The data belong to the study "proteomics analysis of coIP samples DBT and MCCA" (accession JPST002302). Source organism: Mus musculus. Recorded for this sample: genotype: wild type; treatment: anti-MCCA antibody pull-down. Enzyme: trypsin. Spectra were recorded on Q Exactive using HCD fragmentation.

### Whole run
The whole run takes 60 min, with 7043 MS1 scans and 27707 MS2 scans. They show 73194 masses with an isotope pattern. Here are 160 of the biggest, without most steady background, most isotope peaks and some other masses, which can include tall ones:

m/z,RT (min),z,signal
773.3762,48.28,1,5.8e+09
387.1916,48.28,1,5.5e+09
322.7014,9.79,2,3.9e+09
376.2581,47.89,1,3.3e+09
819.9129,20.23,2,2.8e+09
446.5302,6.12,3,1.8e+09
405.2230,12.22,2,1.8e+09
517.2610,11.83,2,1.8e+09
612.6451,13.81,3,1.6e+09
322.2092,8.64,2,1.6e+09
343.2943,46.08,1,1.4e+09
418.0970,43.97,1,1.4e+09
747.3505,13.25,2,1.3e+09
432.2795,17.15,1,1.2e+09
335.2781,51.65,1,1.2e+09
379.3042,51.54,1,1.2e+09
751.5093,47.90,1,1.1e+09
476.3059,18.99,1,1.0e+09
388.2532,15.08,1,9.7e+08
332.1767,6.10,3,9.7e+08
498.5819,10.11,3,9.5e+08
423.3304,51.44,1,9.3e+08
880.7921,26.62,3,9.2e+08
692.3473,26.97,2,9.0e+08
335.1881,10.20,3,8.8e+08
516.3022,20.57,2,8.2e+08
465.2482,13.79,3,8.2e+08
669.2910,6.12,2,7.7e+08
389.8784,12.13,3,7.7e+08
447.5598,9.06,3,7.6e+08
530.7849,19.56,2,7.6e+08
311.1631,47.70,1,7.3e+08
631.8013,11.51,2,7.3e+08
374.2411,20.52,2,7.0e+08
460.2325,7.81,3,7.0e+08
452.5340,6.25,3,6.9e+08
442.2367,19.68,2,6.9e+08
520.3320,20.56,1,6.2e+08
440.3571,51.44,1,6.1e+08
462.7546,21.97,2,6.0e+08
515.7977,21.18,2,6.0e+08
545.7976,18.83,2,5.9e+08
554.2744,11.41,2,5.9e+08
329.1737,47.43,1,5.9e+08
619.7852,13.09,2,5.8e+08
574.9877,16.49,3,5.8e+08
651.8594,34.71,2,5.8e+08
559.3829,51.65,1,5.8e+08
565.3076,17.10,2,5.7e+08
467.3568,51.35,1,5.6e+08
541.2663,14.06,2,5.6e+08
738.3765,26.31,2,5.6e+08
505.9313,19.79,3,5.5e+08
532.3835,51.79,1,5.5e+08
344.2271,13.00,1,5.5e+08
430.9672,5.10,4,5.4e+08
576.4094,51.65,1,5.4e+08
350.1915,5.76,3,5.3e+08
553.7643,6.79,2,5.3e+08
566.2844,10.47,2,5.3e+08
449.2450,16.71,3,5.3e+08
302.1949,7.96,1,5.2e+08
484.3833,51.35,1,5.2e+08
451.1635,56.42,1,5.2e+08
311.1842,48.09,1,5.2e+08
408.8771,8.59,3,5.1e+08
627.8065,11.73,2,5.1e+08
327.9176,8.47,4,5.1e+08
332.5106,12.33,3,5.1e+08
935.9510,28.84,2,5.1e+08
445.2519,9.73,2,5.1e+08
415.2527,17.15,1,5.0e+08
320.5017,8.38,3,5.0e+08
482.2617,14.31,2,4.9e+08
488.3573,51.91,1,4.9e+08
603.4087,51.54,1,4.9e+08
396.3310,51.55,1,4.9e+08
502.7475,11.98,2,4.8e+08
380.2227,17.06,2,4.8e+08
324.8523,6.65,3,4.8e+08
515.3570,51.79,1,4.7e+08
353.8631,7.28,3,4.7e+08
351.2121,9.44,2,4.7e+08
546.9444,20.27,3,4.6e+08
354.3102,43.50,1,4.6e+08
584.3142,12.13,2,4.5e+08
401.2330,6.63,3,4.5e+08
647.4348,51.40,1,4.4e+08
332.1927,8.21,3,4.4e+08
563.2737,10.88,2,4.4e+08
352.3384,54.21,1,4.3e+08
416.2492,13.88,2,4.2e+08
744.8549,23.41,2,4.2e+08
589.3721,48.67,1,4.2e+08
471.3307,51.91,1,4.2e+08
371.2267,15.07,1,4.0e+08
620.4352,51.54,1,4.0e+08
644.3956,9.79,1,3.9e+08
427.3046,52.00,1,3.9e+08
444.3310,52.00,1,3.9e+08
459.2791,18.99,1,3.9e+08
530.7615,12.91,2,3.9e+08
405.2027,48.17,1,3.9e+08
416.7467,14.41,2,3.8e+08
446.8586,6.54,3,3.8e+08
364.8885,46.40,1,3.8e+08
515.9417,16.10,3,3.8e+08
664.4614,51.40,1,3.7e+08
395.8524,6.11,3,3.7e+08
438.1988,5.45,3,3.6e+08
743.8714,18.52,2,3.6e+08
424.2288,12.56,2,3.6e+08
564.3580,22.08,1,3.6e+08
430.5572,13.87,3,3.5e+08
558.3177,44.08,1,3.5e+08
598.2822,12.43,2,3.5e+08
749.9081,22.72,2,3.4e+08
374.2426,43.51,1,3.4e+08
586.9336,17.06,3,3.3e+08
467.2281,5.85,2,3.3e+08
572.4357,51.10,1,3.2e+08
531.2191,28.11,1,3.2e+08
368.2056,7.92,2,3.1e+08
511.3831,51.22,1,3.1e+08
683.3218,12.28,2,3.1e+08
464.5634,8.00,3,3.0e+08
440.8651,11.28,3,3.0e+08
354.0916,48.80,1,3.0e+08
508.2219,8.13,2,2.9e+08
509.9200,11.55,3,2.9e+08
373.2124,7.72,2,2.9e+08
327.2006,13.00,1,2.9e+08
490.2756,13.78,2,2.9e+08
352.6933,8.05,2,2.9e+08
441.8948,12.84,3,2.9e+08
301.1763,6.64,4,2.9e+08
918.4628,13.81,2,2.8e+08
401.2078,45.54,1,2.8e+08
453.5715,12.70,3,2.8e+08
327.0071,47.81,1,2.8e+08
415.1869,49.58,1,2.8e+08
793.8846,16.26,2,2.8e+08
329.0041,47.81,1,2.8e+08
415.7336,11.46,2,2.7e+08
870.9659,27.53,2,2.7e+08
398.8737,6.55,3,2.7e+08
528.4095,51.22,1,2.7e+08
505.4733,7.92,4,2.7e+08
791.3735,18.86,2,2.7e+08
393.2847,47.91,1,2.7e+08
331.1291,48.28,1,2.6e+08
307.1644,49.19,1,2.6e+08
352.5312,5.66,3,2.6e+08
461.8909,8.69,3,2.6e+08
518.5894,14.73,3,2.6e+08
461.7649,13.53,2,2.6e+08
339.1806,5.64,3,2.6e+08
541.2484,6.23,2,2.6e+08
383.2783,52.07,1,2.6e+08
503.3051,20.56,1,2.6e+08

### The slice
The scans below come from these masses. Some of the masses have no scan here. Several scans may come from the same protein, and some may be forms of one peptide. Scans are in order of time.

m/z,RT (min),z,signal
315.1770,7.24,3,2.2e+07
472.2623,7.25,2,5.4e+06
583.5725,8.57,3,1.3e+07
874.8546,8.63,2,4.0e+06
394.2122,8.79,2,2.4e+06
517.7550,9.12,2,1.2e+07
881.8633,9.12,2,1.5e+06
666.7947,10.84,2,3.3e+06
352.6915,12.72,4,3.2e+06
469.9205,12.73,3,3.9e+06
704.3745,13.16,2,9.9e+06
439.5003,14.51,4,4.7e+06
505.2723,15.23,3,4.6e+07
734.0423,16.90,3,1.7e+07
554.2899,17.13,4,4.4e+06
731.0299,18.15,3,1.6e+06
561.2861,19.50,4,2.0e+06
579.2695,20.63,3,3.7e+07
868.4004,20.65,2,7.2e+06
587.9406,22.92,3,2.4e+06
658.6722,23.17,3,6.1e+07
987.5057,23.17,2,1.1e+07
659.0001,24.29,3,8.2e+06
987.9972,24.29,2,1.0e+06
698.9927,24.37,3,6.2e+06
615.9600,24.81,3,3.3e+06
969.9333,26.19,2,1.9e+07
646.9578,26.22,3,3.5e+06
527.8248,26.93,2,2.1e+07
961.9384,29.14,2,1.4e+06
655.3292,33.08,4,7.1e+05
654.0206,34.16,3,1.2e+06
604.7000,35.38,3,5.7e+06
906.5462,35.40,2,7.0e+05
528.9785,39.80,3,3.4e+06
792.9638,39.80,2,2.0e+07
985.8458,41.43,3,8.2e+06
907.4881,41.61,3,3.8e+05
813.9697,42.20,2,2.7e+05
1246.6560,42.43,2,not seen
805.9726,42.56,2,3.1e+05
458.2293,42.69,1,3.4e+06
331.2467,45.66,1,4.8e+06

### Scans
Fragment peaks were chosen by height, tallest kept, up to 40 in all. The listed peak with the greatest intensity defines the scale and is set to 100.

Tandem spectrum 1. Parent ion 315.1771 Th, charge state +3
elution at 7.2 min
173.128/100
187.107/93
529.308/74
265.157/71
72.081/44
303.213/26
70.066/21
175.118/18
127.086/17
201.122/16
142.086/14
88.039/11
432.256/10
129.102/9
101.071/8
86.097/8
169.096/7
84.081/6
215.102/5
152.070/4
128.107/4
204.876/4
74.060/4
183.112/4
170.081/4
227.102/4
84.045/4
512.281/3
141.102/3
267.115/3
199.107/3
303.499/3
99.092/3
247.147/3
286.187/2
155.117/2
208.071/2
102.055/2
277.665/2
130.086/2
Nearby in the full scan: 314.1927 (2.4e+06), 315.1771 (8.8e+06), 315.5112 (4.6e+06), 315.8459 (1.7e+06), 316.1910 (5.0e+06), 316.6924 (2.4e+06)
Fragment assignments:
y1 +R: 175.118
y2 +K: 303.213
y3 +E: 432.256
y4 +P: 529.308
y4²⁺: 265.157
b2 +DV: 215.102
y2-NH3: 286.187
a1: 88.039
a2: 187.107
int(VT-CO): 173.128
int(VT-H2O): 183.112
int(PE-CO): 199.107
int(VT): 201.122
int(PE): 227.102
imm. P: 70.066
imm. V: 72.081
imm. T: 74.060
imm. E-H2O: 84.045
imm. K-NH3: 84.081
imm. E: 102.055
Sequence: DVTVPEKR
Estimated confidence: 0.99

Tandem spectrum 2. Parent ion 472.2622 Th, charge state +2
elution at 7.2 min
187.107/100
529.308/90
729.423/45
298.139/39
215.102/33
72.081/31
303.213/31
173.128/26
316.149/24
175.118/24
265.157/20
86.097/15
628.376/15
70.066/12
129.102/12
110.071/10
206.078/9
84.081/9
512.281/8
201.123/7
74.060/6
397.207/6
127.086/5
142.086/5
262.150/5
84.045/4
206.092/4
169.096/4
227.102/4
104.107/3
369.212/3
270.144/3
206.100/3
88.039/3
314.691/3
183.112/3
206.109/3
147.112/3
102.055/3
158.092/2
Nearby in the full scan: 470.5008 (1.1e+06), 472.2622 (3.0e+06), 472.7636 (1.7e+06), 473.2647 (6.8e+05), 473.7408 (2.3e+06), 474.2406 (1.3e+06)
Same neutral mass as scan 1, at another charge and at about the same time. The peaks in common include that scan's b2, y1, y2, y4 and y4²⁺.
Fragment assignments:
y1 +R: 175.118
y2 +K: 303.213
y4 +PE: 529.308
y4²⁺: 265.157
y5 +V: 628.376
y5²⁺: 314.691
y6 +T: 729.423
b2 +DV: 215.102
b3 +T: 316.149
y1-NH3: 158.092
b3-H2O: 298.139
b4-H2O: 397.207
a1: 88.039
a2: 187.107
int(VT-CO): 173.128
int(VT-H2O): 183.112
int(VT): 201.123
int(PE): 227.102
imm. P: 70.066
imm. V: 72.081
imm. T: 74.060
imm. E-H2O: 84.045
imm. K-NH3: 84.081
imm. E: 102.055
Sequence: DVTVPEKR
Estimated confidence: 0.99

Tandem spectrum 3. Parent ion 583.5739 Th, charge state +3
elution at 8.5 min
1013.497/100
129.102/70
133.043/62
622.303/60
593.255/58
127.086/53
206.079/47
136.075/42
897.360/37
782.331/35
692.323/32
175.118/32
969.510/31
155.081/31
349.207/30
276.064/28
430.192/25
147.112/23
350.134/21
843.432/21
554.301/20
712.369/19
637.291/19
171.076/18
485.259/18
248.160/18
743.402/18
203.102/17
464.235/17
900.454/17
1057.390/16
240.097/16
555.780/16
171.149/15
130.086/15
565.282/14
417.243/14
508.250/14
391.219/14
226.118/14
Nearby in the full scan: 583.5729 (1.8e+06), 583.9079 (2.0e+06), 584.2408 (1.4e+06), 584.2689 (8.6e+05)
Fragment assignments:
y1 +K: 147.112
y2 +T: 248.160
y3 +T: 349.207
y4 +D: 464.235
y5 +T: 565.282
y6 +G: 622.303
y7 +C(+57.02): 782.331
y8 +D: 897.360
y9 +C(+57.02): 1057.390
b4: 430.192
b5 +Y: 593.255
b6 +V: 692.323
y1-H2O: 129.102
y1-NH3: 130.086
b2-H2O: 226.118
int(GEY): 350.134
imm. C(cam): 133.043
imm. Y: 136.075
Sequence: DKGEYVC(+57.02)DC(+57.02)GTDTTK
Estimated confidence: 0.99

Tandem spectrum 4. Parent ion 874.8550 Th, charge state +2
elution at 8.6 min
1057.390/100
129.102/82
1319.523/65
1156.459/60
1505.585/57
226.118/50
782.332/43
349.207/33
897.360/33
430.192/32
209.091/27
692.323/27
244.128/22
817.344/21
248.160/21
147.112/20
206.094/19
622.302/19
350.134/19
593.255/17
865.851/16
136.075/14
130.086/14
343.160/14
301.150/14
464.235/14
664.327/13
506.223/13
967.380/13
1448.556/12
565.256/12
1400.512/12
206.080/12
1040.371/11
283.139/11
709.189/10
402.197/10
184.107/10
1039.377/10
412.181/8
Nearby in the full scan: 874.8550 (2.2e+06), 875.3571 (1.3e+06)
Same neutral mass as scan 3, at another charge and at about the same time. Recurring here: scan 3's y1, y2, y3, y4, y6, y7, y8 and y9.
Fragment assignments:
y1 +K: 147.112
y2 +T: 248.160
y3 +T: 349.207
y4 +D: 464.235
y6 +GT: 622.302
y7 +C(+57.02): 782.332
y8 +D: 897.360
y9 +C(+57.02): 1057.390
y10 +V: 1156.459
y11 +Y: 1319.523
y12 +E: 1448.556
y13 +G: 1505.585
y14²⁺ +K: 817.344
b2 +DK: 244.128
b3 +G: 301.150
b4 +E: 430.192
b5 +Y: 593.255
b6 +V: 692.323
b8 +C(+57.02)D: 967.380
b12: 1400.512
y1-H2O: 129.102
y1-NH3: 130.086
y9-H2O: 1039.377
y9-NH3: 1040.371
b2-H2O: 226.118
b3-H2O: 283.139
b4-H2O: 412.181
a4: 402.197
a5: 565.256
a6: 664.327
precursor-H2O²⁺: 865.851
int(GEY): 350.134
imm. Y: 136.075
Sequence: DKGEYVC(+57.02)DC(+57.02)GTDTTK
Estimated confidence: 0.99

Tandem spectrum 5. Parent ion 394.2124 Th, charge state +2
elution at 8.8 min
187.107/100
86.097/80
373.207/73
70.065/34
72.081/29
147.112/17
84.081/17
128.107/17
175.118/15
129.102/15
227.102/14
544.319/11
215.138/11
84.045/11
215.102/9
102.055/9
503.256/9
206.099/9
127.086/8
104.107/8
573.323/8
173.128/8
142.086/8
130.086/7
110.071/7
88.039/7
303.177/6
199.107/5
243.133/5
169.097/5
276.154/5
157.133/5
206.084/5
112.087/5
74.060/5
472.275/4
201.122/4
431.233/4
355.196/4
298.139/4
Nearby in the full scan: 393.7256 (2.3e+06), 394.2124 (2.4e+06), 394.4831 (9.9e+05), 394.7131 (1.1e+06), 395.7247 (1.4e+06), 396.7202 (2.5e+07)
Compared with scan 1, this peptide measures about 156.10 Da lighter. Recurring here: scan 1's b2. Moved by the same mass: scan 1's y2 to 147.112 (y1 here), y3 to 276.154 (y2 here), y4 to 373.207 (y3 here).
Fragment assignments:
y1 +K: 147.112
y2 +E: 276.154
y3 +P: 373.207
y4 +V: 472.275
y5 +T: 573.323
b2 +DV: 215.102
y1-H2O: 129.102
y1-NH3: 130.086
y3-H2O: 355.196
b3-H2O: 298.139
a1: 88.039
a2: 187.107
int(VT-CO): 173.128
int(PE-CO): 199.107
int(VT): 201.122
int(PE): 227.102
imm. P: 70.065
imm. V: 72.081
imm. T: 74.060
imm. E-H2O: 84.045
imm. K-NH3: 84.081
imm. E: 102.055
Sequence: DVTVPEK
Estimated confidence: 0.99

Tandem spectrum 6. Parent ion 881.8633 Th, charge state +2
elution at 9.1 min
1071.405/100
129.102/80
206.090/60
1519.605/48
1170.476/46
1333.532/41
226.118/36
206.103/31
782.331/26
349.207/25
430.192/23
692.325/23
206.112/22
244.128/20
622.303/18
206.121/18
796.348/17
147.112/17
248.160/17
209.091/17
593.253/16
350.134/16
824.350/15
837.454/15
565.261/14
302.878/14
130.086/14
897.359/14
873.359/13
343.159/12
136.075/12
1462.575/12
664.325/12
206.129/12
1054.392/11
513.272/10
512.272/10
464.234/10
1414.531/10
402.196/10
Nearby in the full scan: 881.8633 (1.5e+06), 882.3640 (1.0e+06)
Against scan 3, this peptide measures about 14.01 Da heavier. The peaks in common include that scan's b6, y1, y2, y3, y4, y6, y7 and y8. Moved by the same mass: that scan's y9 to 1071.405.
Fragment assignments:
y1 +K: 147.112
y2 +T: 248.160
y3 +T: 349.207
y4 +D: 464.234
y6 +GT: 622.303
y7 +C(+57.02): 782.331
y8 +D: 897.359
y9 +C(+71.04): 1071.405
y10 +V: 1170.476
y11 +Y: 1333.532
y12 +E: 1462.575
y13 +G: 1519.605
y14²⁺ +K: 824.350
b2 +DK: 244.128
b4 +GE: 430.192
b5 +Y: 593.253
b6 +V: 692.325
b12: 1414.531
y1-H2O: 129.102
y1-NH3: 130.086
b2-H2O: 226.118
a4: 402.196
a5: 565.261
a6: 664.325
precursor-NH3²⁺: 873.359
int(GEY): 350.134
imm. Y: 136.075
Sequence: DKGEYVC(+71.04)DC(+57.02)GTDTTK
Estimated confidence: 0.90

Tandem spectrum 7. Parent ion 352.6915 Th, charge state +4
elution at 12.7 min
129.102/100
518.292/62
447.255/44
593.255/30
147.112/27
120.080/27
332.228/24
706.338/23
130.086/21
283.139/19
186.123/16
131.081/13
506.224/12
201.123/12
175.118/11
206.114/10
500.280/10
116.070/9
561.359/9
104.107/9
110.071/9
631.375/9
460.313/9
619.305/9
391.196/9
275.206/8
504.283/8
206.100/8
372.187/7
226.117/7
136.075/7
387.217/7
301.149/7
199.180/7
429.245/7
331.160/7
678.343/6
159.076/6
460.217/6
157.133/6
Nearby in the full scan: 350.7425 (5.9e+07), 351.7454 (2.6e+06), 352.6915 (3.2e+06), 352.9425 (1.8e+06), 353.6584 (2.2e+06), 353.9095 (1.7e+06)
Fragment assignments:
y1 +K: 147.112
y2 +K: 275.206
y3 +G: 332.228
y4 +D: 447.255
y5 +A: 518.292
y6 +I: 631.375
b2 +AS: 159.076
y1-H2O: 129.102
y1-NH3: 130.086
y4-H2O: 429.245
y5-H2O: 500.280
a2: 131.081
int(GK): 186.123
int(DGK): 301.149
int(SDK): 331.160
int(ADGK): 372.187
int(DKF): 391.196
int(KFDI): 504.283
int(DKFD): 506.224
imm. F: 120.080
Sequence: ASDKFDIIADGKK
Estimated confidence: 0.99

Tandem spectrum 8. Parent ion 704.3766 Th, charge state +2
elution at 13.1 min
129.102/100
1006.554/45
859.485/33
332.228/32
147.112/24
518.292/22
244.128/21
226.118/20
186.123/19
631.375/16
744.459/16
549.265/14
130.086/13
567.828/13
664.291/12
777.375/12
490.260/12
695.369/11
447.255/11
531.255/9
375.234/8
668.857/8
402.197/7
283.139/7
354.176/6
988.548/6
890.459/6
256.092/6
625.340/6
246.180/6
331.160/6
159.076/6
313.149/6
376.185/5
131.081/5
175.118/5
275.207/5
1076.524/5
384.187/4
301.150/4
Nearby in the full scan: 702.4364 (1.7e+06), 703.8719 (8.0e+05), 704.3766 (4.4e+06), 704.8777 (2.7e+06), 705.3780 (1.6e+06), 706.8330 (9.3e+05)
Same neutral mass as scan 7, in a different charge state and at about the same time. Shared peaks include scan 7's b2, y1, y2, y3, y4, y5 and y6.
Fragment assignments:
y1 +K: 147.112
y2 +K: 275.207
y3 +G: 332.228
y4 +D: 447.255
y5 +A: 518.292
y6 +I: 631.375
y7 +I: 744.459
y8 +D: 859.485
y9 +F: 1006.554
y10²⁺ +K: 567.828
y11²⁺ +D: 625.340
y12²⁺ +S: 668.857
b2 +AS: 159.076
b4 +DK: 402.197
b5 +F: 549.265
b6 +D: 664.291
b7 +I: 777.375
b8 +I: 890.459
b10 +AD: 1076.524
y1-H2O: 129.102
y1-NH3: 130.086
y9-H2O: 988.548
b3-H2O: 256.092
b4-H2O: 384.187
b5-H2O: 531.255
a2: 131.081
precursor-H2O²⁺: 695.369
int(GK): 186.123
int(DK): 244.128
int(DGK): 301.150
int(SDK-H2O): 313.149
int(SDK): 331.160
int(FDI): 376.185
Sequence: ASDKFDIIADGKK
Estimated confidence: 0.99

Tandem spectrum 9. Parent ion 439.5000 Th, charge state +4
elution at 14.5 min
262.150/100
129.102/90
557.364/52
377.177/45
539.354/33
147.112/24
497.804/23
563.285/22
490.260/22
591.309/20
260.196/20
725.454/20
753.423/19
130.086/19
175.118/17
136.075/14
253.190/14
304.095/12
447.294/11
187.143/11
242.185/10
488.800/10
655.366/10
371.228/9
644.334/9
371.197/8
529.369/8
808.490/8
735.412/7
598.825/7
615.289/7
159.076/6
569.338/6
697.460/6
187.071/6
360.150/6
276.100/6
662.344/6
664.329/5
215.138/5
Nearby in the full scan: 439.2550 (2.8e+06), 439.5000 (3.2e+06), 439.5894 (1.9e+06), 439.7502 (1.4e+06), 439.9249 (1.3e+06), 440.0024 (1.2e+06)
Fragment assignments:
y1 +K: 147.112
y2 +I: 260.196
y4 +C(+71.04)E: 563.285
y5 +T: 664.329
b2 +LK: 242.185
b9²⁺: 497.804
y1-H2O: 129.102
y1-NH3: 130.086
y3-H2O: 371.228
y10-H2O²⁺: 598.825
y11-H2O²⁺: 655.366
b9-H2O²⁺: 488.800
Sequence: LKGELLRPSPTC(+71.04)EIK
Estimated confidence: 0.40
Also possible: something else (prob. 0.60)

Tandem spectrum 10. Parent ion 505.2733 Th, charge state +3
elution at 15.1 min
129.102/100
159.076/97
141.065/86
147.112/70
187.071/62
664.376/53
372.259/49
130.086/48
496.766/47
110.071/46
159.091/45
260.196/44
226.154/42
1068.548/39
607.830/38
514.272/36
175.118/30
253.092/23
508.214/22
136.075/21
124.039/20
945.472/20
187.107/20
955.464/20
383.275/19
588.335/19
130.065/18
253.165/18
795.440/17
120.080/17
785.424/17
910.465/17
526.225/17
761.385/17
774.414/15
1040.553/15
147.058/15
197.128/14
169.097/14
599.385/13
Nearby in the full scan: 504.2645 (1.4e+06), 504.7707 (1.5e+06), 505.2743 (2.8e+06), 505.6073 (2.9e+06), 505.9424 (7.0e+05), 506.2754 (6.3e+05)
Fragment assignments:
y1 +K: 147.112
y2 +I: 260.196
y6: 761.385
y8 +PS: 945.472
y10²⁺ +LR: 607.830
y11²⁺ +L: 664.376
b2 +GE: 187.071
y1-H2O: 129.102
y1-NH3: 130.086
a2: 159.076
int(LLR): 383.275
Sequence: GELLRPSPTC(+71.04)EIK
Estimated confidence: 0.70
Also possible: something else (prob. 0.30)

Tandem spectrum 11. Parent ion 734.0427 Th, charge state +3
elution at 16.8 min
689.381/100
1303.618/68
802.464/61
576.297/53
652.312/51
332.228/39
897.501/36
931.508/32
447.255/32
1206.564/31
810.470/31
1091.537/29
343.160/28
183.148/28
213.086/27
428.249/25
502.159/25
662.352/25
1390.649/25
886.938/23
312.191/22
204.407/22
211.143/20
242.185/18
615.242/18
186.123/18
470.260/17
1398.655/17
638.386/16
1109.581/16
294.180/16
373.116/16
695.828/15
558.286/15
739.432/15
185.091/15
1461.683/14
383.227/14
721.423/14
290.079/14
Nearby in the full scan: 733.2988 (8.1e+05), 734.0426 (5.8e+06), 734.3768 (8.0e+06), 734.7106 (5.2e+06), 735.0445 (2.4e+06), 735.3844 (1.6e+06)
Fragment assignments:
y3 +GKK: 332.228
y4 +D: 447.255
y5 +E: 576.297
y6 +I: 689.381
y7 +I: 802.464
y8 +E: 931.508
y9 +C(+57.02): 1091.537
y10 +D: 1206.564
y11 +P: 1303.618
y11²⁺: 652.312
y12 +S: 1390.649
y12²⁺: 695.828
y13 +A: 1461.683
y16²⁺ +PLT: 886.938
b2 +LK: 242.185
b4 +GE: 428.249
b6 +PL: 638.386
b7 +T: 739.432
b8 +A: 810.470
b9 +S: 897.501
b11 +PD: 1109.581
b13 +C(+57.02)E: 1398.655
y5-H2O: 558.286
b7-H2O: 721.423
int(PL-CO): 183.148
int(SP): 185.091
int(KG): 186.123
int(PL): 211.143
int(PD): 213.086
int(C(+57.02)E): 290.079
int(PLT-H2O): 294.180
int(PLT): 312.191
int(PDC(+57.02)): 373.116
int(PLTA): 383.227
int(PLTAS): 470.260
int(PDC(+57.02)E): 502.159
int(PDC(+57.02)EI): 615.242
Sequence: LKGEPLTASPDC(+57.02)EIIEDGKK
Estimated confidence: 0.99

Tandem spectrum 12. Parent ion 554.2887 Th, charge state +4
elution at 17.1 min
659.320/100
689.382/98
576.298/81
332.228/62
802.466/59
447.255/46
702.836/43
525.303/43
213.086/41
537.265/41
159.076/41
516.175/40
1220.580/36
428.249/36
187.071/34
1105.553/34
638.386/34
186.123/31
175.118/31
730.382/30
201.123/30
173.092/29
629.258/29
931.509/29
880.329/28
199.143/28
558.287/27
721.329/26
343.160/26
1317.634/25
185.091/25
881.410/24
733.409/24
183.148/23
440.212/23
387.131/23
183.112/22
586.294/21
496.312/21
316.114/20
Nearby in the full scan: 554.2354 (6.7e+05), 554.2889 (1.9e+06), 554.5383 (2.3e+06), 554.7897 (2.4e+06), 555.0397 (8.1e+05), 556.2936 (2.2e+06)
Compared with scan 11, this peptide measures about 14.02 Da heavier. Shared peaks include scan 11's b4, b6, y3, y4, y5, y6, y7 and y8. Shifted by that mass, divided by the ion's charge: that scan's y9 to 1105.553, y10 to 1220.580, y11 to 1317.634, y11²⁺ to 659.320, y12²⁺ to 702.836.
Fragment assignments:
y3 +GKK: 332.228
y4 +D: 447.255
y5 +E: 576.298
y6 +I: 689.382
y7 +I: 802.466
y8 +E: 931.509
y9 +C(+71.04): 1105.553
y10 +D: 1220.580
y11 +P: 1317.634
y11²⁺: 659.320
y12²⁺ +S: 702.836
b4: 428.249
b5 +P: 525.303
b6 +L: 638.386
y5-H2O: 558.287
int(AS): 159.076
int(TA): 173.092
int(SP): 185.091
int(KG): 186.123
int(GE): 187.071
int(PD): 213.086
int(PDC(+71.04)): 387.131
int(PDC(+71.04)E): 516.175
int(PDC(+71.04)EI): 629.258
Sequence: LKGEPLTASPDC(+71.04)EIIEDGKK
Estimated confidence: 0.90

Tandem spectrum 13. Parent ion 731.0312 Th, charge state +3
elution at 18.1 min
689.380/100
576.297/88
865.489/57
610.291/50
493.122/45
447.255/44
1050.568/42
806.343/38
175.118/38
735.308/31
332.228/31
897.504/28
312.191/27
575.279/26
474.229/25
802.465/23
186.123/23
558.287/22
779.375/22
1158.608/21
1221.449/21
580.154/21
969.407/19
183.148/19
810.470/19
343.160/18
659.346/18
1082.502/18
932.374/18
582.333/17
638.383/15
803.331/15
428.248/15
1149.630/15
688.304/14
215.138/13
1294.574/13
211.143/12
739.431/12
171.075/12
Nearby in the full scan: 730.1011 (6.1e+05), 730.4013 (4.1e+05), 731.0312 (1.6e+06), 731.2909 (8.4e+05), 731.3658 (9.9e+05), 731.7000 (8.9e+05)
Compared with scan 11, the neutral mass is about 9.03 Da lighter. Recurring here: that scan's b7, b8, b9, y3, y4, y5, y6 and y7. Moved by the same mass: scan 11's y9 to 1082.502, y11 to 1294.574.
Fragment assignments:
y3 +GKK: 332.228
y4 +D: 447.255
y5 +E: 576.297
y6 +I: 689.380
y7 +I: 802.465
y9 +C(+47.98)E: 1082.502
y11 +PD: 1294.574
b4: 428.248
b6 +PL: 638.383
b7 +T: 739.431
b8 +A: 810.470
b9 +S: 897.504
y5-H2O: 558.287
int(PLT): 312.191
int(PDC(+47.98)E): 493.122
Sequence: LKGEPLTASPDC(+47.98)EIIEDGKK
Estimated confidence: 0.85
Also possible: something else (prob. 0.15)

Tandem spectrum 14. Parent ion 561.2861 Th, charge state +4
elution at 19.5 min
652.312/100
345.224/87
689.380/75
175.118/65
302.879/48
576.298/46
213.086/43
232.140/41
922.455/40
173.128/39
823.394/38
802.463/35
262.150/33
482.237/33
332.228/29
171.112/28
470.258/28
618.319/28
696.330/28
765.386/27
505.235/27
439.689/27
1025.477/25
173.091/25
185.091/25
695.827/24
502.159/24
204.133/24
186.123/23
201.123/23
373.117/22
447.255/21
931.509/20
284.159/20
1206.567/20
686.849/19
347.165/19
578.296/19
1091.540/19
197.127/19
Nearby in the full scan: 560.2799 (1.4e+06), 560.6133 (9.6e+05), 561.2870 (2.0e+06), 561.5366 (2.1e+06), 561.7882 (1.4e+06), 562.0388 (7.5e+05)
Against scan 11, this peptide measures about 42.01 Da heavier. The peaks in common include that scan's y5, y6, y7, y8, y9, y10, y11²⁺ and y12²⁺. Shifted by that mass: scan 11's b4 to 470.258.
Fragment assignments:
y3 +GKK: 332.228
y4 +D: 447.255
y5 +E: 576.298
y6 +I: 689.380
y7 +I: 802.463
y8 +E: 931.509
y9 +C(+57.02): 1091.540
y10 +D: 1206.567
y11²⁺ +P: 652.312
y12²⁺ +S: 695.827
b3²⁺ +(+42.01)-LKG: 171.112
b4 +E: 470.258
b5²⁺ +P: 284.159
int(PDC(+57.02)): 373.117
int(PDC(+57.02)E): 502.159
y12²⁺+i: 696.330
Sequence: (+42.01)-LKGEPLTASPDC(+57.02)EIIEDGKK
Estimated confidence: 0.85
Also possible: something else (prob. 0.15)

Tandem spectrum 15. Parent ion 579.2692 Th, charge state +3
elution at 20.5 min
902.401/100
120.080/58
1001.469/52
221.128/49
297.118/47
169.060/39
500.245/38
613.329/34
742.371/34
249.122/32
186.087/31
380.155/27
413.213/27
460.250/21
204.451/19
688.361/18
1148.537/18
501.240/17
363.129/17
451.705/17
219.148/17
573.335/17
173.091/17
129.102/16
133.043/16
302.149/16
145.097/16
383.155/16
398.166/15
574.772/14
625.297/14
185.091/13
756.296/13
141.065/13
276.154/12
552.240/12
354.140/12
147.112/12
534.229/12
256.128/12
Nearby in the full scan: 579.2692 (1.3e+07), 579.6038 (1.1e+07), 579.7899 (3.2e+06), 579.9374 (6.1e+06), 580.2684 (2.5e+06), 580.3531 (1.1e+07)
Fragment assignments:
y1 +K: 147.112
y2 +E: 276.154
y3 +H: 413.213
y4 +S: 500.245
y5 +L: 613.329
y6 +E: 742.371
y7 +C(+57.02): 902.401
y7²⁺: 451.705
y8 +V: 1001.469
y8²⁺: 501.240
y9 +F: 1148.537
y9²⁺: 574.772
y10²⁺ +T: 625.297
y1-H2O: 129.102
b2-H2O: 169.060
b3-H2O: 297.118
b4-H2O: 398.166
int(TA-CO): 145.097
int(TA): 173.091
int(GQ): 186.087
int(TF-CO): 221.128
int(TF): 249.122
int(SHE): 354.140
imm. F: 120.080
imm. C(cam): 133.043
Sequence: EGQTATFVC(+57.02)ELSHEK
Estimated confidence: 0.99

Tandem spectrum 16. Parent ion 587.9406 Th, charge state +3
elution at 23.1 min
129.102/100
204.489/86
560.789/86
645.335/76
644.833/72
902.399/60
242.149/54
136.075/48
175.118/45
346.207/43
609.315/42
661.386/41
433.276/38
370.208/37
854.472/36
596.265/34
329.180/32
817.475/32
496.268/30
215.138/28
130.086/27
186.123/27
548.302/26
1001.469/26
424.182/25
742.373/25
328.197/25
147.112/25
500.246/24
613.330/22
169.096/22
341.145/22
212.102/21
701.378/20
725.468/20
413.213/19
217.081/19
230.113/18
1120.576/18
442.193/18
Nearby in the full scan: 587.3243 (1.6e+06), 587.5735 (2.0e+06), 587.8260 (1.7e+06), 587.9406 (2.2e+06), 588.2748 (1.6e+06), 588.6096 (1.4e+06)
Against scan 15, this peptide measures about 26.01 Da heavier. Shared peaks include scan 15's y1, y3, y4, y5, y6, y7 and y8.
Fragment assignments:
y1 +K: 147.112
y3 +HE: 413.213
y4 +S: 500.246
y5 +L: 613.330
y6 +E: 742.373
y7 +C(+57.02): 902.399
y8 +V: 1001.469
b3 +(+26.02)-EGQ: 341.145
b4 +T: 442.193
y1-H2O: 129.102
y1-NH3: 130.086
b4-H2O: 424.182
b6-H2O: 596.265
Sequence: (+26.02)-EGQTATFVC(+57.02)ELSHEK
Estimated confidence: 0.85
Also possible: something else (prob. 0.15)

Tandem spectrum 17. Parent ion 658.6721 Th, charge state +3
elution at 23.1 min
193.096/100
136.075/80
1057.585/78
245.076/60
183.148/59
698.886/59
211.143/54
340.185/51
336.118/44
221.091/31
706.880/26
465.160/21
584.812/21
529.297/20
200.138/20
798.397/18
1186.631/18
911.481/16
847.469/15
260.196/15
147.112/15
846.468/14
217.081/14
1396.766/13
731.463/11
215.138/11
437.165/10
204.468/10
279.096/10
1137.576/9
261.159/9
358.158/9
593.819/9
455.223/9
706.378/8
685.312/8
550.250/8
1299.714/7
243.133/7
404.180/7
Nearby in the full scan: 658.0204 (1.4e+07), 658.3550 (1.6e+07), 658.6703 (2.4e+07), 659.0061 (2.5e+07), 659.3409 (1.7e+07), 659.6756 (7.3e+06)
Fragment assignments:
y1 +K: 147.112
y2 +L: 260.196
y6: 731.463
y9 +PND: 1057.585
y9²⁺: 529.297
y10 +E: 1186.631
y10²⁺: 593.819
y11 +L: 1299.714
y12 +P: 1396.766
y12²⁺: 698.886
b2 +GY: 221.091
b3 +D: 336.118
b4 +E: 465.160
y10-H2O²⁺: 584.812
a2: 193.096
a4: 437.165
int(IP-CO): 183.148
int(IP): 211.143
int(EI-CO): 215.138
int(DE-CO): 217.081
int(EI): 243.133
int(DE): 245.076
int(YD): 279.096
int(EIP): 340.185
int(DEI): 358.158
int(PNDK): 455.223
int(PNDKTE): 685.312
imm. Y: 136.075
Sequence: GYDEIPLEPNDKTEILK
Estimated confidence: 0.99

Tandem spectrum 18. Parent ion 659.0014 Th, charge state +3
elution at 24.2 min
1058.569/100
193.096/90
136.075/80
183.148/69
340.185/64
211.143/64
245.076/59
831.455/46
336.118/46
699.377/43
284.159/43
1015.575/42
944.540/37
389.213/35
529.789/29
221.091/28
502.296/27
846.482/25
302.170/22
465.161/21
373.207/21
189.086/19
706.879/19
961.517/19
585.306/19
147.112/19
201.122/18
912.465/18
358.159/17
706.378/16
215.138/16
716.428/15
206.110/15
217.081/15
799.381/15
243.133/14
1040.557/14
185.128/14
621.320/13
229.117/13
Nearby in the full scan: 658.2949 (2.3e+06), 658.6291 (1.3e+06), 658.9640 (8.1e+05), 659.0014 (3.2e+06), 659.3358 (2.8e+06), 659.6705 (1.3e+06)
Compared with scan 17, the neutral mass is about 0.99 Da heavier. Shared peaks include scan 17's b2, b3, b4 and y1. Moved by the same mass, divided by the ion's charge: that scan's y9 to 1058.569, y9²⁺ to 529.789, y12²⁺ to 699.377.
Fragment assignments:
y1 +K: 147.112
y7: 846.482
y8 +N(+0.98): 961.517
y9 +P: 1058.569
y9²⁺: 529.789
y12²⁺ +PLE: 699.377
b2 +GY: 221.091
b3 +D: 336.118
b4 +E: 465.161
y9-H2O: 1040.557
y10-H2O²⁺: 585.306
a2: 193.096
int(IP-CO): 183.148
int(IP): 211.143
int(EI-CO): 215.138
int(DE-CO): 217.081
int(EI): 243.133
int(DE): 245.076
int(EIP): 340.185
int(DEI): 358.159
imm. Y: 136.075
Sequence: GYDEIPLEPN(+0.98)DKTEILK
Estimated confidence: 0.98

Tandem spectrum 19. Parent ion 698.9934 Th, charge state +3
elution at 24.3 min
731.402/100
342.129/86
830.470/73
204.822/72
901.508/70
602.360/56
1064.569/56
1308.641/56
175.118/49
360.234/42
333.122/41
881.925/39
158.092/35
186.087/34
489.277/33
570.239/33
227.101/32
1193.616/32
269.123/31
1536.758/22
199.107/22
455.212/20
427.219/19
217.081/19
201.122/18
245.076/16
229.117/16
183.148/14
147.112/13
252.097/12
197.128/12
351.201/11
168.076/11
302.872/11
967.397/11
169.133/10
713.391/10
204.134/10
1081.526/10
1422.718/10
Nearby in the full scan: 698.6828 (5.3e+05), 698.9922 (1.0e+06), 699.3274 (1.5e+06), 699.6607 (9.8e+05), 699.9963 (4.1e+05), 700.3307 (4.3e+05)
Fragment assignments:
y1 +R: 175.118
y3 +GK: 360.234
y4 +E: 489.277
y5 +I: 602.360
y6 +E: 731.402
y7 +V: 830.470
y8 +A: 901.508
y9 +Y: 1064.569
y10 +E: 1193.616
y11 +D: 1308.641
y13 +DI: 1536.758
y15²⁺ +PE: 881.925
b2 +NA: 186.087
b3 +M(+15.99): 333.122
y6-H2O: 713.391
b2-H2O: 168.076
b3-CH4SO: 269.123
b9-CH4SO: 967.397
a2: 158.092
int(PE-CO): 199.107
int(DI-CO): 201.122
int(ED-CO): 217.081
int(PE): 227.101
int(DI): 229.117
int(ED): 245.076
int(PED): 342.129
int(PEDI): 455.212
int(PEDID): 570.239
Sequence: NAM(+15.99)PEDIDEYAVEIEGKR
Estimated confidence: 0.99

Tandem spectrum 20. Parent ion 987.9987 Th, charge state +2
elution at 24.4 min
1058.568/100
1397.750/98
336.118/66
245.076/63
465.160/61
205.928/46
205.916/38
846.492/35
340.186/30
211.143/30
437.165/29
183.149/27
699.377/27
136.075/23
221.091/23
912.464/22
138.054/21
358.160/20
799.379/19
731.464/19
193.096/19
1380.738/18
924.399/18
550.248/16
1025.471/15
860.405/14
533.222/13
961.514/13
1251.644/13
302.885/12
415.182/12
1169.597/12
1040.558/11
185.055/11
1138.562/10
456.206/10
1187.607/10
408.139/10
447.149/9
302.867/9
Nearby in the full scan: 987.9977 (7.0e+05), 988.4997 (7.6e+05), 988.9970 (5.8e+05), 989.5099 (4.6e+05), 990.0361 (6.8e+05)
The same neutral mass as scan 18, at another charge and at about the same time. Recurring here: scan 18's b2, b3, b4, y7, y8, y9 and y12²⁺.
Fragment assignments:
y6: 731.464
y7 +D: 846.492
y8 +N(+0.98): 961.514
y9 +P: 1058.568
y10 +E: 1187.607
y12 +PL: 1397.750
y12²⁺: 699.377
b2 +GY: 221.091
b3 +D: 336.118
b4 +E: 465.160
y9-H2O: 1040.558
y10-H2O: 1169.597
b4-H2O: 447.149
a2: 193.096
a4: 437.165
int(IP-CO): 183.149
int(IP): 211.143
int(DE): 245.076
int(EIP): 340.186
int(DEI): 358.160
int(YDE): 408.139
int(PN(+0.98)DK): 456.206
imm. Y: 136.075
Sequence: GYDEIPLEPN(+0.98)DKTEILK
Estimated confidence: 0.99

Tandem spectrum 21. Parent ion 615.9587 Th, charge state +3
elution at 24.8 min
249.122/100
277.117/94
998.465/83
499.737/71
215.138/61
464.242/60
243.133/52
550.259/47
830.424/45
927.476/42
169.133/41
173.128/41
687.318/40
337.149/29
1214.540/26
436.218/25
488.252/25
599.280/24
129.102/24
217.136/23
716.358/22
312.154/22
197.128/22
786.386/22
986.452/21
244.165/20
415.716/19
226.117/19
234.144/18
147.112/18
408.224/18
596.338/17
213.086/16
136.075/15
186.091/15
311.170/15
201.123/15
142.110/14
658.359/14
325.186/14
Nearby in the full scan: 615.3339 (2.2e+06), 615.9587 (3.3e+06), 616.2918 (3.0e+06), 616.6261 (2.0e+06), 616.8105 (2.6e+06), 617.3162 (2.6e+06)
Fragment assignments:
y1 +K: 147.112
y4 +GQW(+31.99): 550.259
y5 +H: 687.318
y6 +V: 786.386
y8 +PD: 998.465
y8²⁺: 499.737
y10 +SE: 1214.540
b2 +FE: 277.117
y1-H2O: 129.102
a2: 249.122
int(PDV): 312.154
Sequence: FEIELSEPDVHGQW(+31.99)K
Estimated confidence: 0.85
Also possible: something else (prob. 0.15)

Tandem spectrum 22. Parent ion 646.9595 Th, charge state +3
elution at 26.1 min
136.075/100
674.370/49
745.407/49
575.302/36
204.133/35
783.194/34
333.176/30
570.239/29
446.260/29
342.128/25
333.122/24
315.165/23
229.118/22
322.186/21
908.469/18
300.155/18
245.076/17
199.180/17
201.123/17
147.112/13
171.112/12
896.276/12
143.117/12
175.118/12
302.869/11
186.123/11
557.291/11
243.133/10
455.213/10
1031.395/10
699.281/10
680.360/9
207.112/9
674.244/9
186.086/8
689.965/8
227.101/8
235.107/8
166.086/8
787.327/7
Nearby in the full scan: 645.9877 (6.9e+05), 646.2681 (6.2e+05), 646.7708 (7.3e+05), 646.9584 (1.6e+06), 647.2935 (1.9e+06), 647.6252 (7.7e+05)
Compared with scan 19, the neutral mass is about 156.10 Da lighter. Recurring here: scan 19's b2 and b3. Shifted by that mass: that scan's y3 to 204.133 (y2 here), y4 to 333.176 (y3 here), y5 to 446.260 (y4 here), y6 to 575.302 (y5 here), y7 to 674.370 (y6 here).
Fragment assignments:
y1 +K: 147.112
y2 +G: 204.133
y3 +E: 333.176
y4 +I: 446.260
y5 +E: 575.302
y6 +V: 674.370
y7 +A: 745.407
y8 +Y: 908.469
b2 +NA: 186.086
b3 +M(+15.99): 333.122
b6 +PED: 674.244
b7 +I: 787.327
b9 +DE: 1031.395
y2-H2O: 186.123
y3-H2O: 315.165
y5-H2O: 557.291
int(AV-CO): 143.117
int(AV): 171.112
int(DI-CO): 201.123
int(YA-CO): 207.112
int(PE): 227.101
int(DI): 229.118
int(YA): 235.107
int(EI): 243.133
int(ED): 245.076
int(AVE): 300.155
int(PED): 342.128
int(PEDI): 455.213
int(PEDID): 570.239
int(PEDIDE): 699.281
imm. Y: 136.075
Sequence: NAM(+15.99)PEDIDEYAVEIEGK
Estimated confidence: 0.99

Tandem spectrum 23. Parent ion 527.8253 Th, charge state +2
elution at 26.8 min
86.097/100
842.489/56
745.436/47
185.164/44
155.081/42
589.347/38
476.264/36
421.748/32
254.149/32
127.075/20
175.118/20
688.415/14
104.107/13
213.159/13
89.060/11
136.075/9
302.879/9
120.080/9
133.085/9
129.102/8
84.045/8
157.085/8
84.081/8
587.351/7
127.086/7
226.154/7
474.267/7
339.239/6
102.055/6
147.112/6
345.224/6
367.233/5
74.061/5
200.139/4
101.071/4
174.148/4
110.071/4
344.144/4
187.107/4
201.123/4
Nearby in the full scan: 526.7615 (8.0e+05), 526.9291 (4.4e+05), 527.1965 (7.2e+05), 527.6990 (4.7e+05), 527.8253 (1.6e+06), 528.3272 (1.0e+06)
Fragment assignments:
y1 +R: 175.118
y4 +GLM: 476.264
y5 +I: 589.347
y6 +V: 688.415
y7 +G: 745.436
y8 +P: 842.489
y8²⁺: 421.748
b2 +IV: 213.159
b4 +PG: 367.233
a2: 185.164
a4: 339.239
int(PG-CO): 127.086
int(PG): 155.081
int(VPG): 254.149
imm. L/I: 86.097
Sequence: IVPGVIGLMR
Estimated confidence: 0.99

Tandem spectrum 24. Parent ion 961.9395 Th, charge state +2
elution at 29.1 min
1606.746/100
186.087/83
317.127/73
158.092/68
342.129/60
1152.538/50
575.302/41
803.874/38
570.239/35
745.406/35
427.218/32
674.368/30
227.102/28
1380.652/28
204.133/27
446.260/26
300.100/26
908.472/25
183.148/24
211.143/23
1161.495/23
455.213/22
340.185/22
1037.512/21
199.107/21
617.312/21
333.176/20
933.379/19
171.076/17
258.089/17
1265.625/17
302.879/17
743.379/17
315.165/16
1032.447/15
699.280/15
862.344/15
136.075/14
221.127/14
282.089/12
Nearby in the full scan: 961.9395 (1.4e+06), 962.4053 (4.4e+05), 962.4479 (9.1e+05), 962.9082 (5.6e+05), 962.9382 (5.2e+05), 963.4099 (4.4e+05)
Compared with scan 22, the neutral mass is about 15.99 Da lighter. Recurring here: scan 22's b2, y2, y3, y4, y5, y6, y7 and y8. Moved by the same mass: scan 22's b3 to 317.127.
Fragment assignments:
y2 +GK: 204.133
y3 +E: 333.176
y4 +I: 446.260
y5 +E: 575.302
y6 +V: 674.368
y7 +A: 745.406
y8 +Y: 908.472
y9 +E: 1037.512
y10 +D: 1152.538
y11 +I: 1265.625
y12 +D: 1380.652
y14 +PE: 1606.746
y14²⁺: 803.874
b2 +NA: 186.087
b3 +M: 317.127
y3-H2O: 315.165
b3-NH3: 300.100
a2: 158.092
int(PE-CO): 199.107
int(PE): 227.102
int(PED): 342.129
int(PEDI): 455.213
int(PEDID): 570.239
int(PEDIDE): 699.280
imm. Y: 136.075
Sequence: NAMPEDIDEYAVEIEGK
Estimated confidence: 0.99

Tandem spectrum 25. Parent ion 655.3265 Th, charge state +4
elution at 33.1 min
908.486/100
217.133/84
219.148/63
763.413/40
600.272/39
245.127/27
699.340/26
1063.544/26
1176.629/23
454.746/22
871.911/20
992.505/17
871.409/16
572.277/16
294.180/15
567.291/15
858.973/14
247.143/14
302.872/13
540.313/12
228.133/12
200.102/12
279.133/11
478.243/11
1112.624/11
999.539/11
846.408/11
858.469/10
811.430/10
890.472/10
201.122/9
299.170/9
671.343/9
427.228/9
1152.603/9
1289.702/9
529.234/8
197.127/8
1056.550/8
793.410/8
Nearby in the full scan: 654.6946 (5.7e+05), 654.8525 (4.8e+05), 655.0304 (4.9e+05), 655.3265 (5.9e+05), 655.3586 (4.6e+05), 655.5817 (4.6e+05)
Fragment assignments:
y2 +FK: 294.180
y4 +SW: 567.291
y6 +PV: 763.413
b4: 529.234
b5 +A: 600.272
b6 +V: 699.340
b7 +F: 846.408
a5: 572.277
a6: 671.343
Sequence: ERENAVFTVELSHDN(+0.98)IPVSWFK
Estimated confidence: 0.50
Also possible: ERENAVFTVELSHDNIPVSWFK selected as M+1 (prob. 0.25); something else (prob. 0.25)
Either deamidation, or the instrument picked a heavier isotope.

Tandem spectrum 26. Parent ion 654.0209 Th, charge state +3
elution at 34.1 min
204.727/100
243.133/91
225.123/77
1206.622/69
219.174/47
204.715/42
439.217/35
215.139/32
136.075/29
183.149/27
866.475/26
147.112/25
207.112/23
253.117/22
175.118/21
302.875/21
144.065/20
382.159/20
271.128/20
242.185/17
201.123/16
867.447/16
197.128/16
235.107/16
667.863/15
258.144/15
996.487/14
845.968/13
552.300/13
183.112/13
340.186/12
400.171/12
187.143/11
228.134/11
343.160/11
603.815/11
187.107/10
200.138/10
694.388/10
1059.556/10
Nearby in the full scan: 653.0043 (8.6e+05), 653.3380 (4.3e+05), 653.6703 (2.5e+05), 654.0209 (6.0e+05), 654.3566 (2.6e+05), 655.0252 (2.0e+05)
Fragment assignments:
y1 +K: 147.112
y3 +YE: 439.217
y4 +I: 552.300
y7 +DVT: 867.447
y8 +E: 996.487
y10 +PI: 1206.622
y10²⁺: 603.815
y11²⁺ +K: 667.863
b2 +(+42.01)-EV: 271.128
b3 +E: 400.171
y2-H2O: 258.144
b2-H2O: 253.117
b3-H2O: 382.159
a1: 144.065
a2: 243.133
int(VT-H2O): 183.112
int(TI-CO): 187.143
int(TI-H2O): 197.128
int(VT): 201.123
int(TI): 215.139
int(LK): 242.185
int(PIE): 340.186
imm. Y: 136.075
Sequence: (+42.01)-EVELLKPIEDVTIYEK
Estimated confidence: 0.70
Also possible: something else (prob. 0.30)

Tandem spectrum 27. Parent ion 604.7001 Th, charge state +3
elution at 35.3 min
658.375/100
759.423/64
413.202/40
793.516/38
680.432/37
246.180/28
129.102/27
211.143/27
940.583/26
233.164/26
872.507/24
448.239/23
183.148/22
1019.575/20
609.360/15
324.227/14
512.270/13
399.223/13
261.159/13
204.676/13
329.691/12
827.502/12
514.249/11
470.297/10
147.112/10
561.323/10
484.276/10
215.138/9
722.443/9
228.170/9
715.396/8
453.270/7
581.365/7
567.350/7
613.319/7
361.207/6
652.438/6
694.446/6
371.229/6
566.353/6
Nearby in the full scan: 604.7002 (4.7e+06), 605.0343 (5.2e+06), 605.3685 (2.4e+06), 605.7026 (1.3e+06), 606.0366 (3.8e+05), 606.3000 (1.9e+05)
Fragment assignments:
y1 +K: 147.112
y2 +V: 246.180
y3 +D: 361.207
y4 +S: 448.239
y5 +L: 561.323
y6 +P: 658.375
y6²⁺: 329.691
y7 +T: 759.423
y8 +I: 872.507
y9 +F: 1019.575
b2 +VK: 228.170
b4 +EL: 470.297
b5 +P: 567.350
b6 +L: 680.432
b7 +I: 793.516
b8 +F: 940.583
y1-H2O: 129.102
b2-NH3: 211.143
b4-NH3: 453.270
a6: 652.438
int(IT): 215.138
int(IF-CO): 233.164
int(IF): 261.159
int(LPL): 324.227
int(KEL): 371.229
int(TPLS): 399.223
int(PLSD): 413.202
int(PLSDV): 512.270
Sequence: VKELPLIFITPLSDVK
Estimated confidence: 0.99

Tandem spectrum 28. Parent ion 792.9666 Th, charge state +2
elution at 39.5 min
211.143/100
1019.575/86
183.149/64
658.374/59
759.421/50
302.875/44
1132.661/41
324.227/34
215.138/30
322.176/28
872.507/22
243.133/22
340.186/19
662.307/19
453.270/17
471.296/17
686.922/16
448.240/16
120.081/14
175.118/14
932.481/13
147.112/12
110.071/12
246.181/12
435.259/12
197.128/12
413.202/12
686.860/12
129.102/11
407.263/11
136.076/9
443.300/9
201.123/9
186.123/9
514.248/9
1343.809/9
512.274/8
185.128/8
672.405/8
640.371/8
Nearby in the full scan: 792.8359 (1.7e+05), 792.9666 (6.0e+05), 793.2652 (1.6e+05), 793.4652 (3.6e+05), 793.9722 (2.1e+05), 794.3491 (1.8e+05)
Compared with scan 27, this peptide measures about 227.16 Da lighter. Recurring here: that scan's y1, y2, y4, y6, y7, y8 and y9. Shifted by that mass: that scan's b4 to 243.133 (b2 here), b5 to 340.186 (b3 here), b6 to 453.270 (b4 here).
Fragment assignments:
y1 +K: 147.112
y2 +V: 246.181
y4 +SD: 448.240
y6 +PL: 658.374
y7 +T: 759.421
y8 +I: 872.507
y9 +F: 1019.575
y10 +I: 1132.661
b2 +EL: 243.133
b3 +P: 340.186
b4 +L: 453.270
y1-H2O: 129.102
y6-H2O: 640.371
b3-H2O: 322.176
b4-H2O: 435.259
a2: 215.138
int(LP-CO): 183.149
int(LS): 201.123
int(LP): 211.143
int(LPL): 324.227
int(PLSD): 413.202
int(PLIF): 471.296
int(PLSDV): 512.274
imm. F: 120.081
Sequence: ELPLIFITPLSDVK
Estimated confidence: 0.99

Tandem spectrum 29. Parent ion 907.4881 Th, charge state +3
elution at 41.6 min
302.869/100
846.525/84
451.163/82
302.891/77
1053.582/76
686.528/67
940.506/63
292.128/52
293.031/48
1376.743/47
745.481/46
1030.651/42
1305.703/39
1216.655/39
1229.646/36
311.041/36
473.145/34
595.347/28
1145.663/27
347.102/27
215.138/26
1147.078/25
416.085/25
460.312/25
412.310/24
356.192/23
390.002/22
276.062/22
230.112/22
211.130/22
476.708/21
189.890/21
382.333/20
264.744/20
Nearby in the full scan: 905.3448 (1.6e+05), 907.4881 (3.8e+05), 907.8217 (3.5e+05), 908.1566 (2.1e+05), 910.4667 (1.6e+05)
Fragment assignments:
y4: 460.312
y7 +TAI: 745.481
y8 +T: 846.525
y10 +AI: 1030.651
y11 +N(+0.98): 1145.663
y12 +C(+57.02): 1305.703
y13 +A: 1376.743
b9: 940.506
b10 +L: 1053.582
b11 +Y: 1216.655
int(AC(+57.02)N(+0.98)): 347.102
Sequence: VKLDQAGEVLYQAC(+57.02)N(+0.98)AITTAILTVK
Estimated confidence: 0.90

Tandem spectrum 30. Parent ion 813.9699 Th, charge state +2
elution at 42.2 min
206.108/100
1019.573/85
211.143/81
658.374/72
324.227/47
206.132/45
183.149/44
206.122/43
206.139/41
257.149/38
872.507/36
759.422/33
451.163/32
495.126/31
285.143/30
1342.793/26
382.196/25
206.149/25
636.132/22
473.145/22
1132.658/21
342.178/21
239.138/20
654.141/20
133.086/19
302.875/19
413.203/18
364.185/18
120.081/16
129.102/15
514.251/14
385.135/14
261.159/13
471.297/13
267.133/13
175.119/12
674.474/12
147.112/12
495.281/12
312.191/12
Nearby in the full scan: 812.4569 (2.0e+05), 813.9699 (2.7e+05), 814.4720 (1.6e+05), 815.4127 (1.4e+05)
Against scan 28, this peptide measures about 42.01 Da heavier. Shared peaks include scan 28's y1, y6, y7, y8, y9 and y10. Moved by the same mass: scan 28's b2 to 285.143, b3 to 382.196, b4 to 495.281.
Fragment assignments:
y1 +K: 147.112
y6: 658.374
y7 +T: 759.422
y8 +I: 872.507
y9 +F: 1019.573
y10 +I: 1132.658
y12 +PL: 1342.793
b2 +(+42.01)-EL: 285.143
b3 +P: 382.196
b4 +L: 495.281
y1-H2O: 129.102
b2-H2O: 267.133
b3-H2O: 364.185
a2: 257.149
int(ITP): 312.191
int(LPL): 324.227
int(PLSD): 413.203
int(PLIF): 471.297
imm. F: 120.081
Sequence: (+42.01)-ELPLIFITPLSDVK
Estimated confidence: 0.70
Also possible: something else (prob. 0.30)

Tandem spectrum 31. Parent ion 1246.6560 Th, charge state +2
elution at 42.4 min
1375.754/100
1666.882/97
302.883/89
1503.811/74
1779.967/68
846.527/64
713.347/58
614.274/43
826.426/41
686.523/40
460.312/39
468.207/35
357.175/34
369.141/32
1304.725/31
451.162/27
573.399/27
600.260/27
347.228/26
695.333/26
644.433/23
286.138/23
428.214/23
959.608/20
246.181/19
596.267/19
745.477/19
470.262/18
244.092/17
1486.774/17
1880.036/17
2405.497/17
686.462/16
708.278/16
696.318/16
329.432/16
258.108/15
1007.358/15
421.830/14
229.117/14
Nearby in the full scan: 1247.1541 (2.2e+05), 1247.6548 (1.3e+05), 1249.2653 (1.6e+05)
Compared with scan 29, this peptide measures about 228.15 Da lighter. Shared peaks include that scan's y4, y7 and y8.
Fragment assignments:
y2 +VK: 246.181
y3 +T: 347.228
y4 +L: 460.312
y5 +I: 573.399
y6 +A: 644.433
y7 +T: 745.477
y8 +T: 846.527
y9 +I: 959.608
y12 +C(+57.02)NA: 1304.725
y13 +A: 1375.754
y14 +Q: 1503.811
y15 +Y: 1666.882
y16 +L: 1779.967
b2 +LD: 229.117
b3 +Q: 357.175
b4 +A: 428.214
b6 +GE: 614.274
b7 +V: 713.347
b8 +L: 826.426
y14-NH3: 1486.774
b5-NH3: 468.207
b6-H2O: 596.267
b7-H2O: 695.333
b7-NH3: 696.318
int(DQ): 244.092
int(AGE): 258.108
int(GEV): 286.138
Sequence: LDQAGEVLYQAC(+57.02)NAITTAILTVK
Estimated confidence: 0.99

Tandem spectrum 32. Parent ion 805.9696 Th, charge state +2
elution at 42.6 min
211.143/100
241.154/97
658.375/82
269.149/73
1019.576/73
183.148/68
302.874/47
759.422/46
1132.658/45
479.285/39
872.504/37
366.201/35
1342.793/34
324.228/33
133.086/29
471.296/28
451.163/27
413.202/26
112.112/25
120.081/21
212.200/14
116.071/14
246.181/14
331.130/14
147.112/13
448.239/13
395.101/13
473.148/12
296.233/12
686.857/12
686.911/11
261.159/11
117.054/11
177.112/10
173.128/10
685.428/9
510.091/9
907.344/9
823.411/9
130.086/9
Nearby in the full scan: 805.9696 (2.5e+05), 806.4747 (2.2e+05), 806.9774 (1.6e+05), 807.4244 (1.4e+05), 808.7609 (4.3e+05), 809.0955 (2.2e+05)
Against scan 28, the neutral mass is about 26.01 Da heavier. The peaks in common include scan 28's y1, y2, y4, y6, y7, y8, y9 and y10. Moved by the same mass: scan 28's b3 to 366.201, b4 to 479.285.
Fragment assignments:
y1 +K: 147.112
y2 +V: 246.181
y4 +SD: 448.239
y6 +PL: 658.375
y7 +T: 759.422
y8 +I: 872.504
y9 +F: 1019.576
y10 +I: 1132.658
y12 +PL: 1342.793
b2 +(+26.02)-EL: 269.149
b3 +P: 366.201
b4 +L: 479.285
y1-NH3: 130.086
a2: 241.154
int(LP-CO): 183.148
int(LP): 211.143
int(IF): 261.159
int(LPL): 324.228
int(PLSD): 413.202
int(PLIF): 471.296
int(PLIFIT): 685.428
imm. F: 120.081
Sequence: (+26.02)-ELPLIFITPLSDVK
Estimated confidence: 0.90

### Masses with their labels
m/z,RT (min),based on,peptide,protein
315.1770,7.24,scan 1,DVTVPEKR,Ttn
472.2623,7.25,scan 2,DVTVPEKR,Ttn
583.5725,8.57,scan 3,DKGEYVC(+57.02)DC(+57.02)GTDTTK,Ttn
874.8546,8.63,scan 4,DKGEYVC(+57.02)DC(+57.02)GTDTTK,Ttn
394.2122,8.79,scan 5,DVTVPEK,Ttn
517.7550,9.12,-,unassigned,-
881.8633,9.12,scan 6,DKGEYVC(+71.04)DC(+57.02)GTDTTK,Ttn
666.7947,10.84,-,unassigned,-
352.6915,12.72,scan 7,ASDKFDIIADGKK,Ttn
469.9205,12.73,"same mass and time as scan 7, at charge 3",ASDKFDIIADGKK,Ttn
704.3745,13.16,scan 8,ASDKFDIIADGKK,Ttn
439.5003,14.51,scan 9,LKGELLRPSPTC(+71.04)EIK (only a guess),"Ttn, if the peptide is right"
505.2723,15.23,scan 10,GELLRPSPTC(+71.04)EIK (uncertain),"Ttn, if the peptide is right"
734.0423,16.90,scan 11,LKGEPLTASPDC(+57.02)EIIEDGKK,Ttn
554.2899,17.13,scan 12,LKGEPLTASPDC(+71.04)EIIEDGKK,Ttn
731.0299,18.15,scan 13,LKGEPLTASPDC(+47.98)EIIEDGKK,Ttn
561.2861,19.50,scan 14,(+42.01)-LKGEPLTASPDC(+57.02)EIIEDGKK,Ttn
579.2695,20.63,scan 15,EGQTATFVC(+57.02)ELSHEK,Ttn
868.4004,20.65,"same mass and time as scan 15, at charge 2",EGQTATFVC(+57.02)ELSHEK,Ttn
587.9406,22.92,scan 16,(+26.02)-EGQTATFVC(+57.02)ELSHEK,Ttn
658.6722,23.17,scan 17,GYDEIPLEPNDKTEILK,Ttn
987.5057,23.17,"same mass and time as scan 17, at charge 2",GYDEIPLEPNDKTEILK,Ttn
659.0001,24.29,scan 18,GYDEIPLEPN(+0.98)DKTEILK,Ttn
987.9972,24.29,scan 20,GYDEIPLEPN(+0.98)DKTEILK,Ttn
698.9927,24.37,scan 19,NAM(+15.99)PEDIDEYAVEIEGKR,Ttn
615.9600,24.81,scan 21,FEIELSEPDVHGQW(+31.99)K,Ttn
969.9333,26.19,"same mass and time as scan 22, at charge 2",NAM(+15.99)PEDIDEYAVEIEGK,Ttn
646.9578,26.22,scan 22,NAM(+15.99)PEDIDEYAVEIEGK,Ttn
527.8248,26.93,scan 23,IVPGVIGLMR,Ttn
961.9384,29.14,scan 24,NAMPEDIDEYAVEIEGK,Ttn
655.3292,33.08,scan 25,ERENAVFTVELSHDN(+0.98)IPVSWFK (uncertain),"Ttn, if the peptide is right"
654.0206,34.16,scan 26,(+42.01)-EVELLKPIEDVTIYEK (uncertain),"Ttn, if the peptide is right"
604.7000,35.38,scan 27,VKELPLIFITPLSDVK,Ttn
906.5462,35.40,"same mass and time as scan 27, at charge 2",VKELPLIFITPLSDVK,Ttn
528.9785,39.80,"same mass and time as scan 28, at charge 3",ELPLIFITPLSDVK,Ttn
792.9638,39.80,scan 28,ELPLIFITPLSDVK,Ttn
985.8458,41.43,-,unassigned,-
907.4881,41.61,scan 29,VKLDQAGEVLYQAC(+57.02)N(+0.98)AITTAILTVK,Ttn
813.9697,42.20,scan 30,(+42.01)-ELPLIFITPLSDVK (uncertain),"Ttn, if the peptide is right"
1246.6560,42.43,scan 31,LDQAGEVLYQAC(+57.02)NAITTAILTVK,Ttn
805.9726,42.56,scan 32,(+26.02)-ELPLIFITPLSDVK,Ttn
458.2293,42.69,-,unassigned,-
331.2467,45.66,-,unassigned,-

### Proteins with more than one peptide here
- Scans 1, 2, 3, 4, 5, 6, 7, 8, 11, 12, 13, 14, 15, 16, 17, 18, 19, 20, 21, 22, 23, 24, 27, 28, 29, 31 and 32: 15 peptides of Titin (Ttn, A2ASS6). These scans cover residues 13047-13056, 13130-13146, 13157-13174, 13247-13271, 13283-13290, 13315-13327, 13376-13390, 13516-13530, 13559-13593 and 13624-13639 of its 35213 residues. Scans 9, 10, 25, 26 and 30 may belong here too.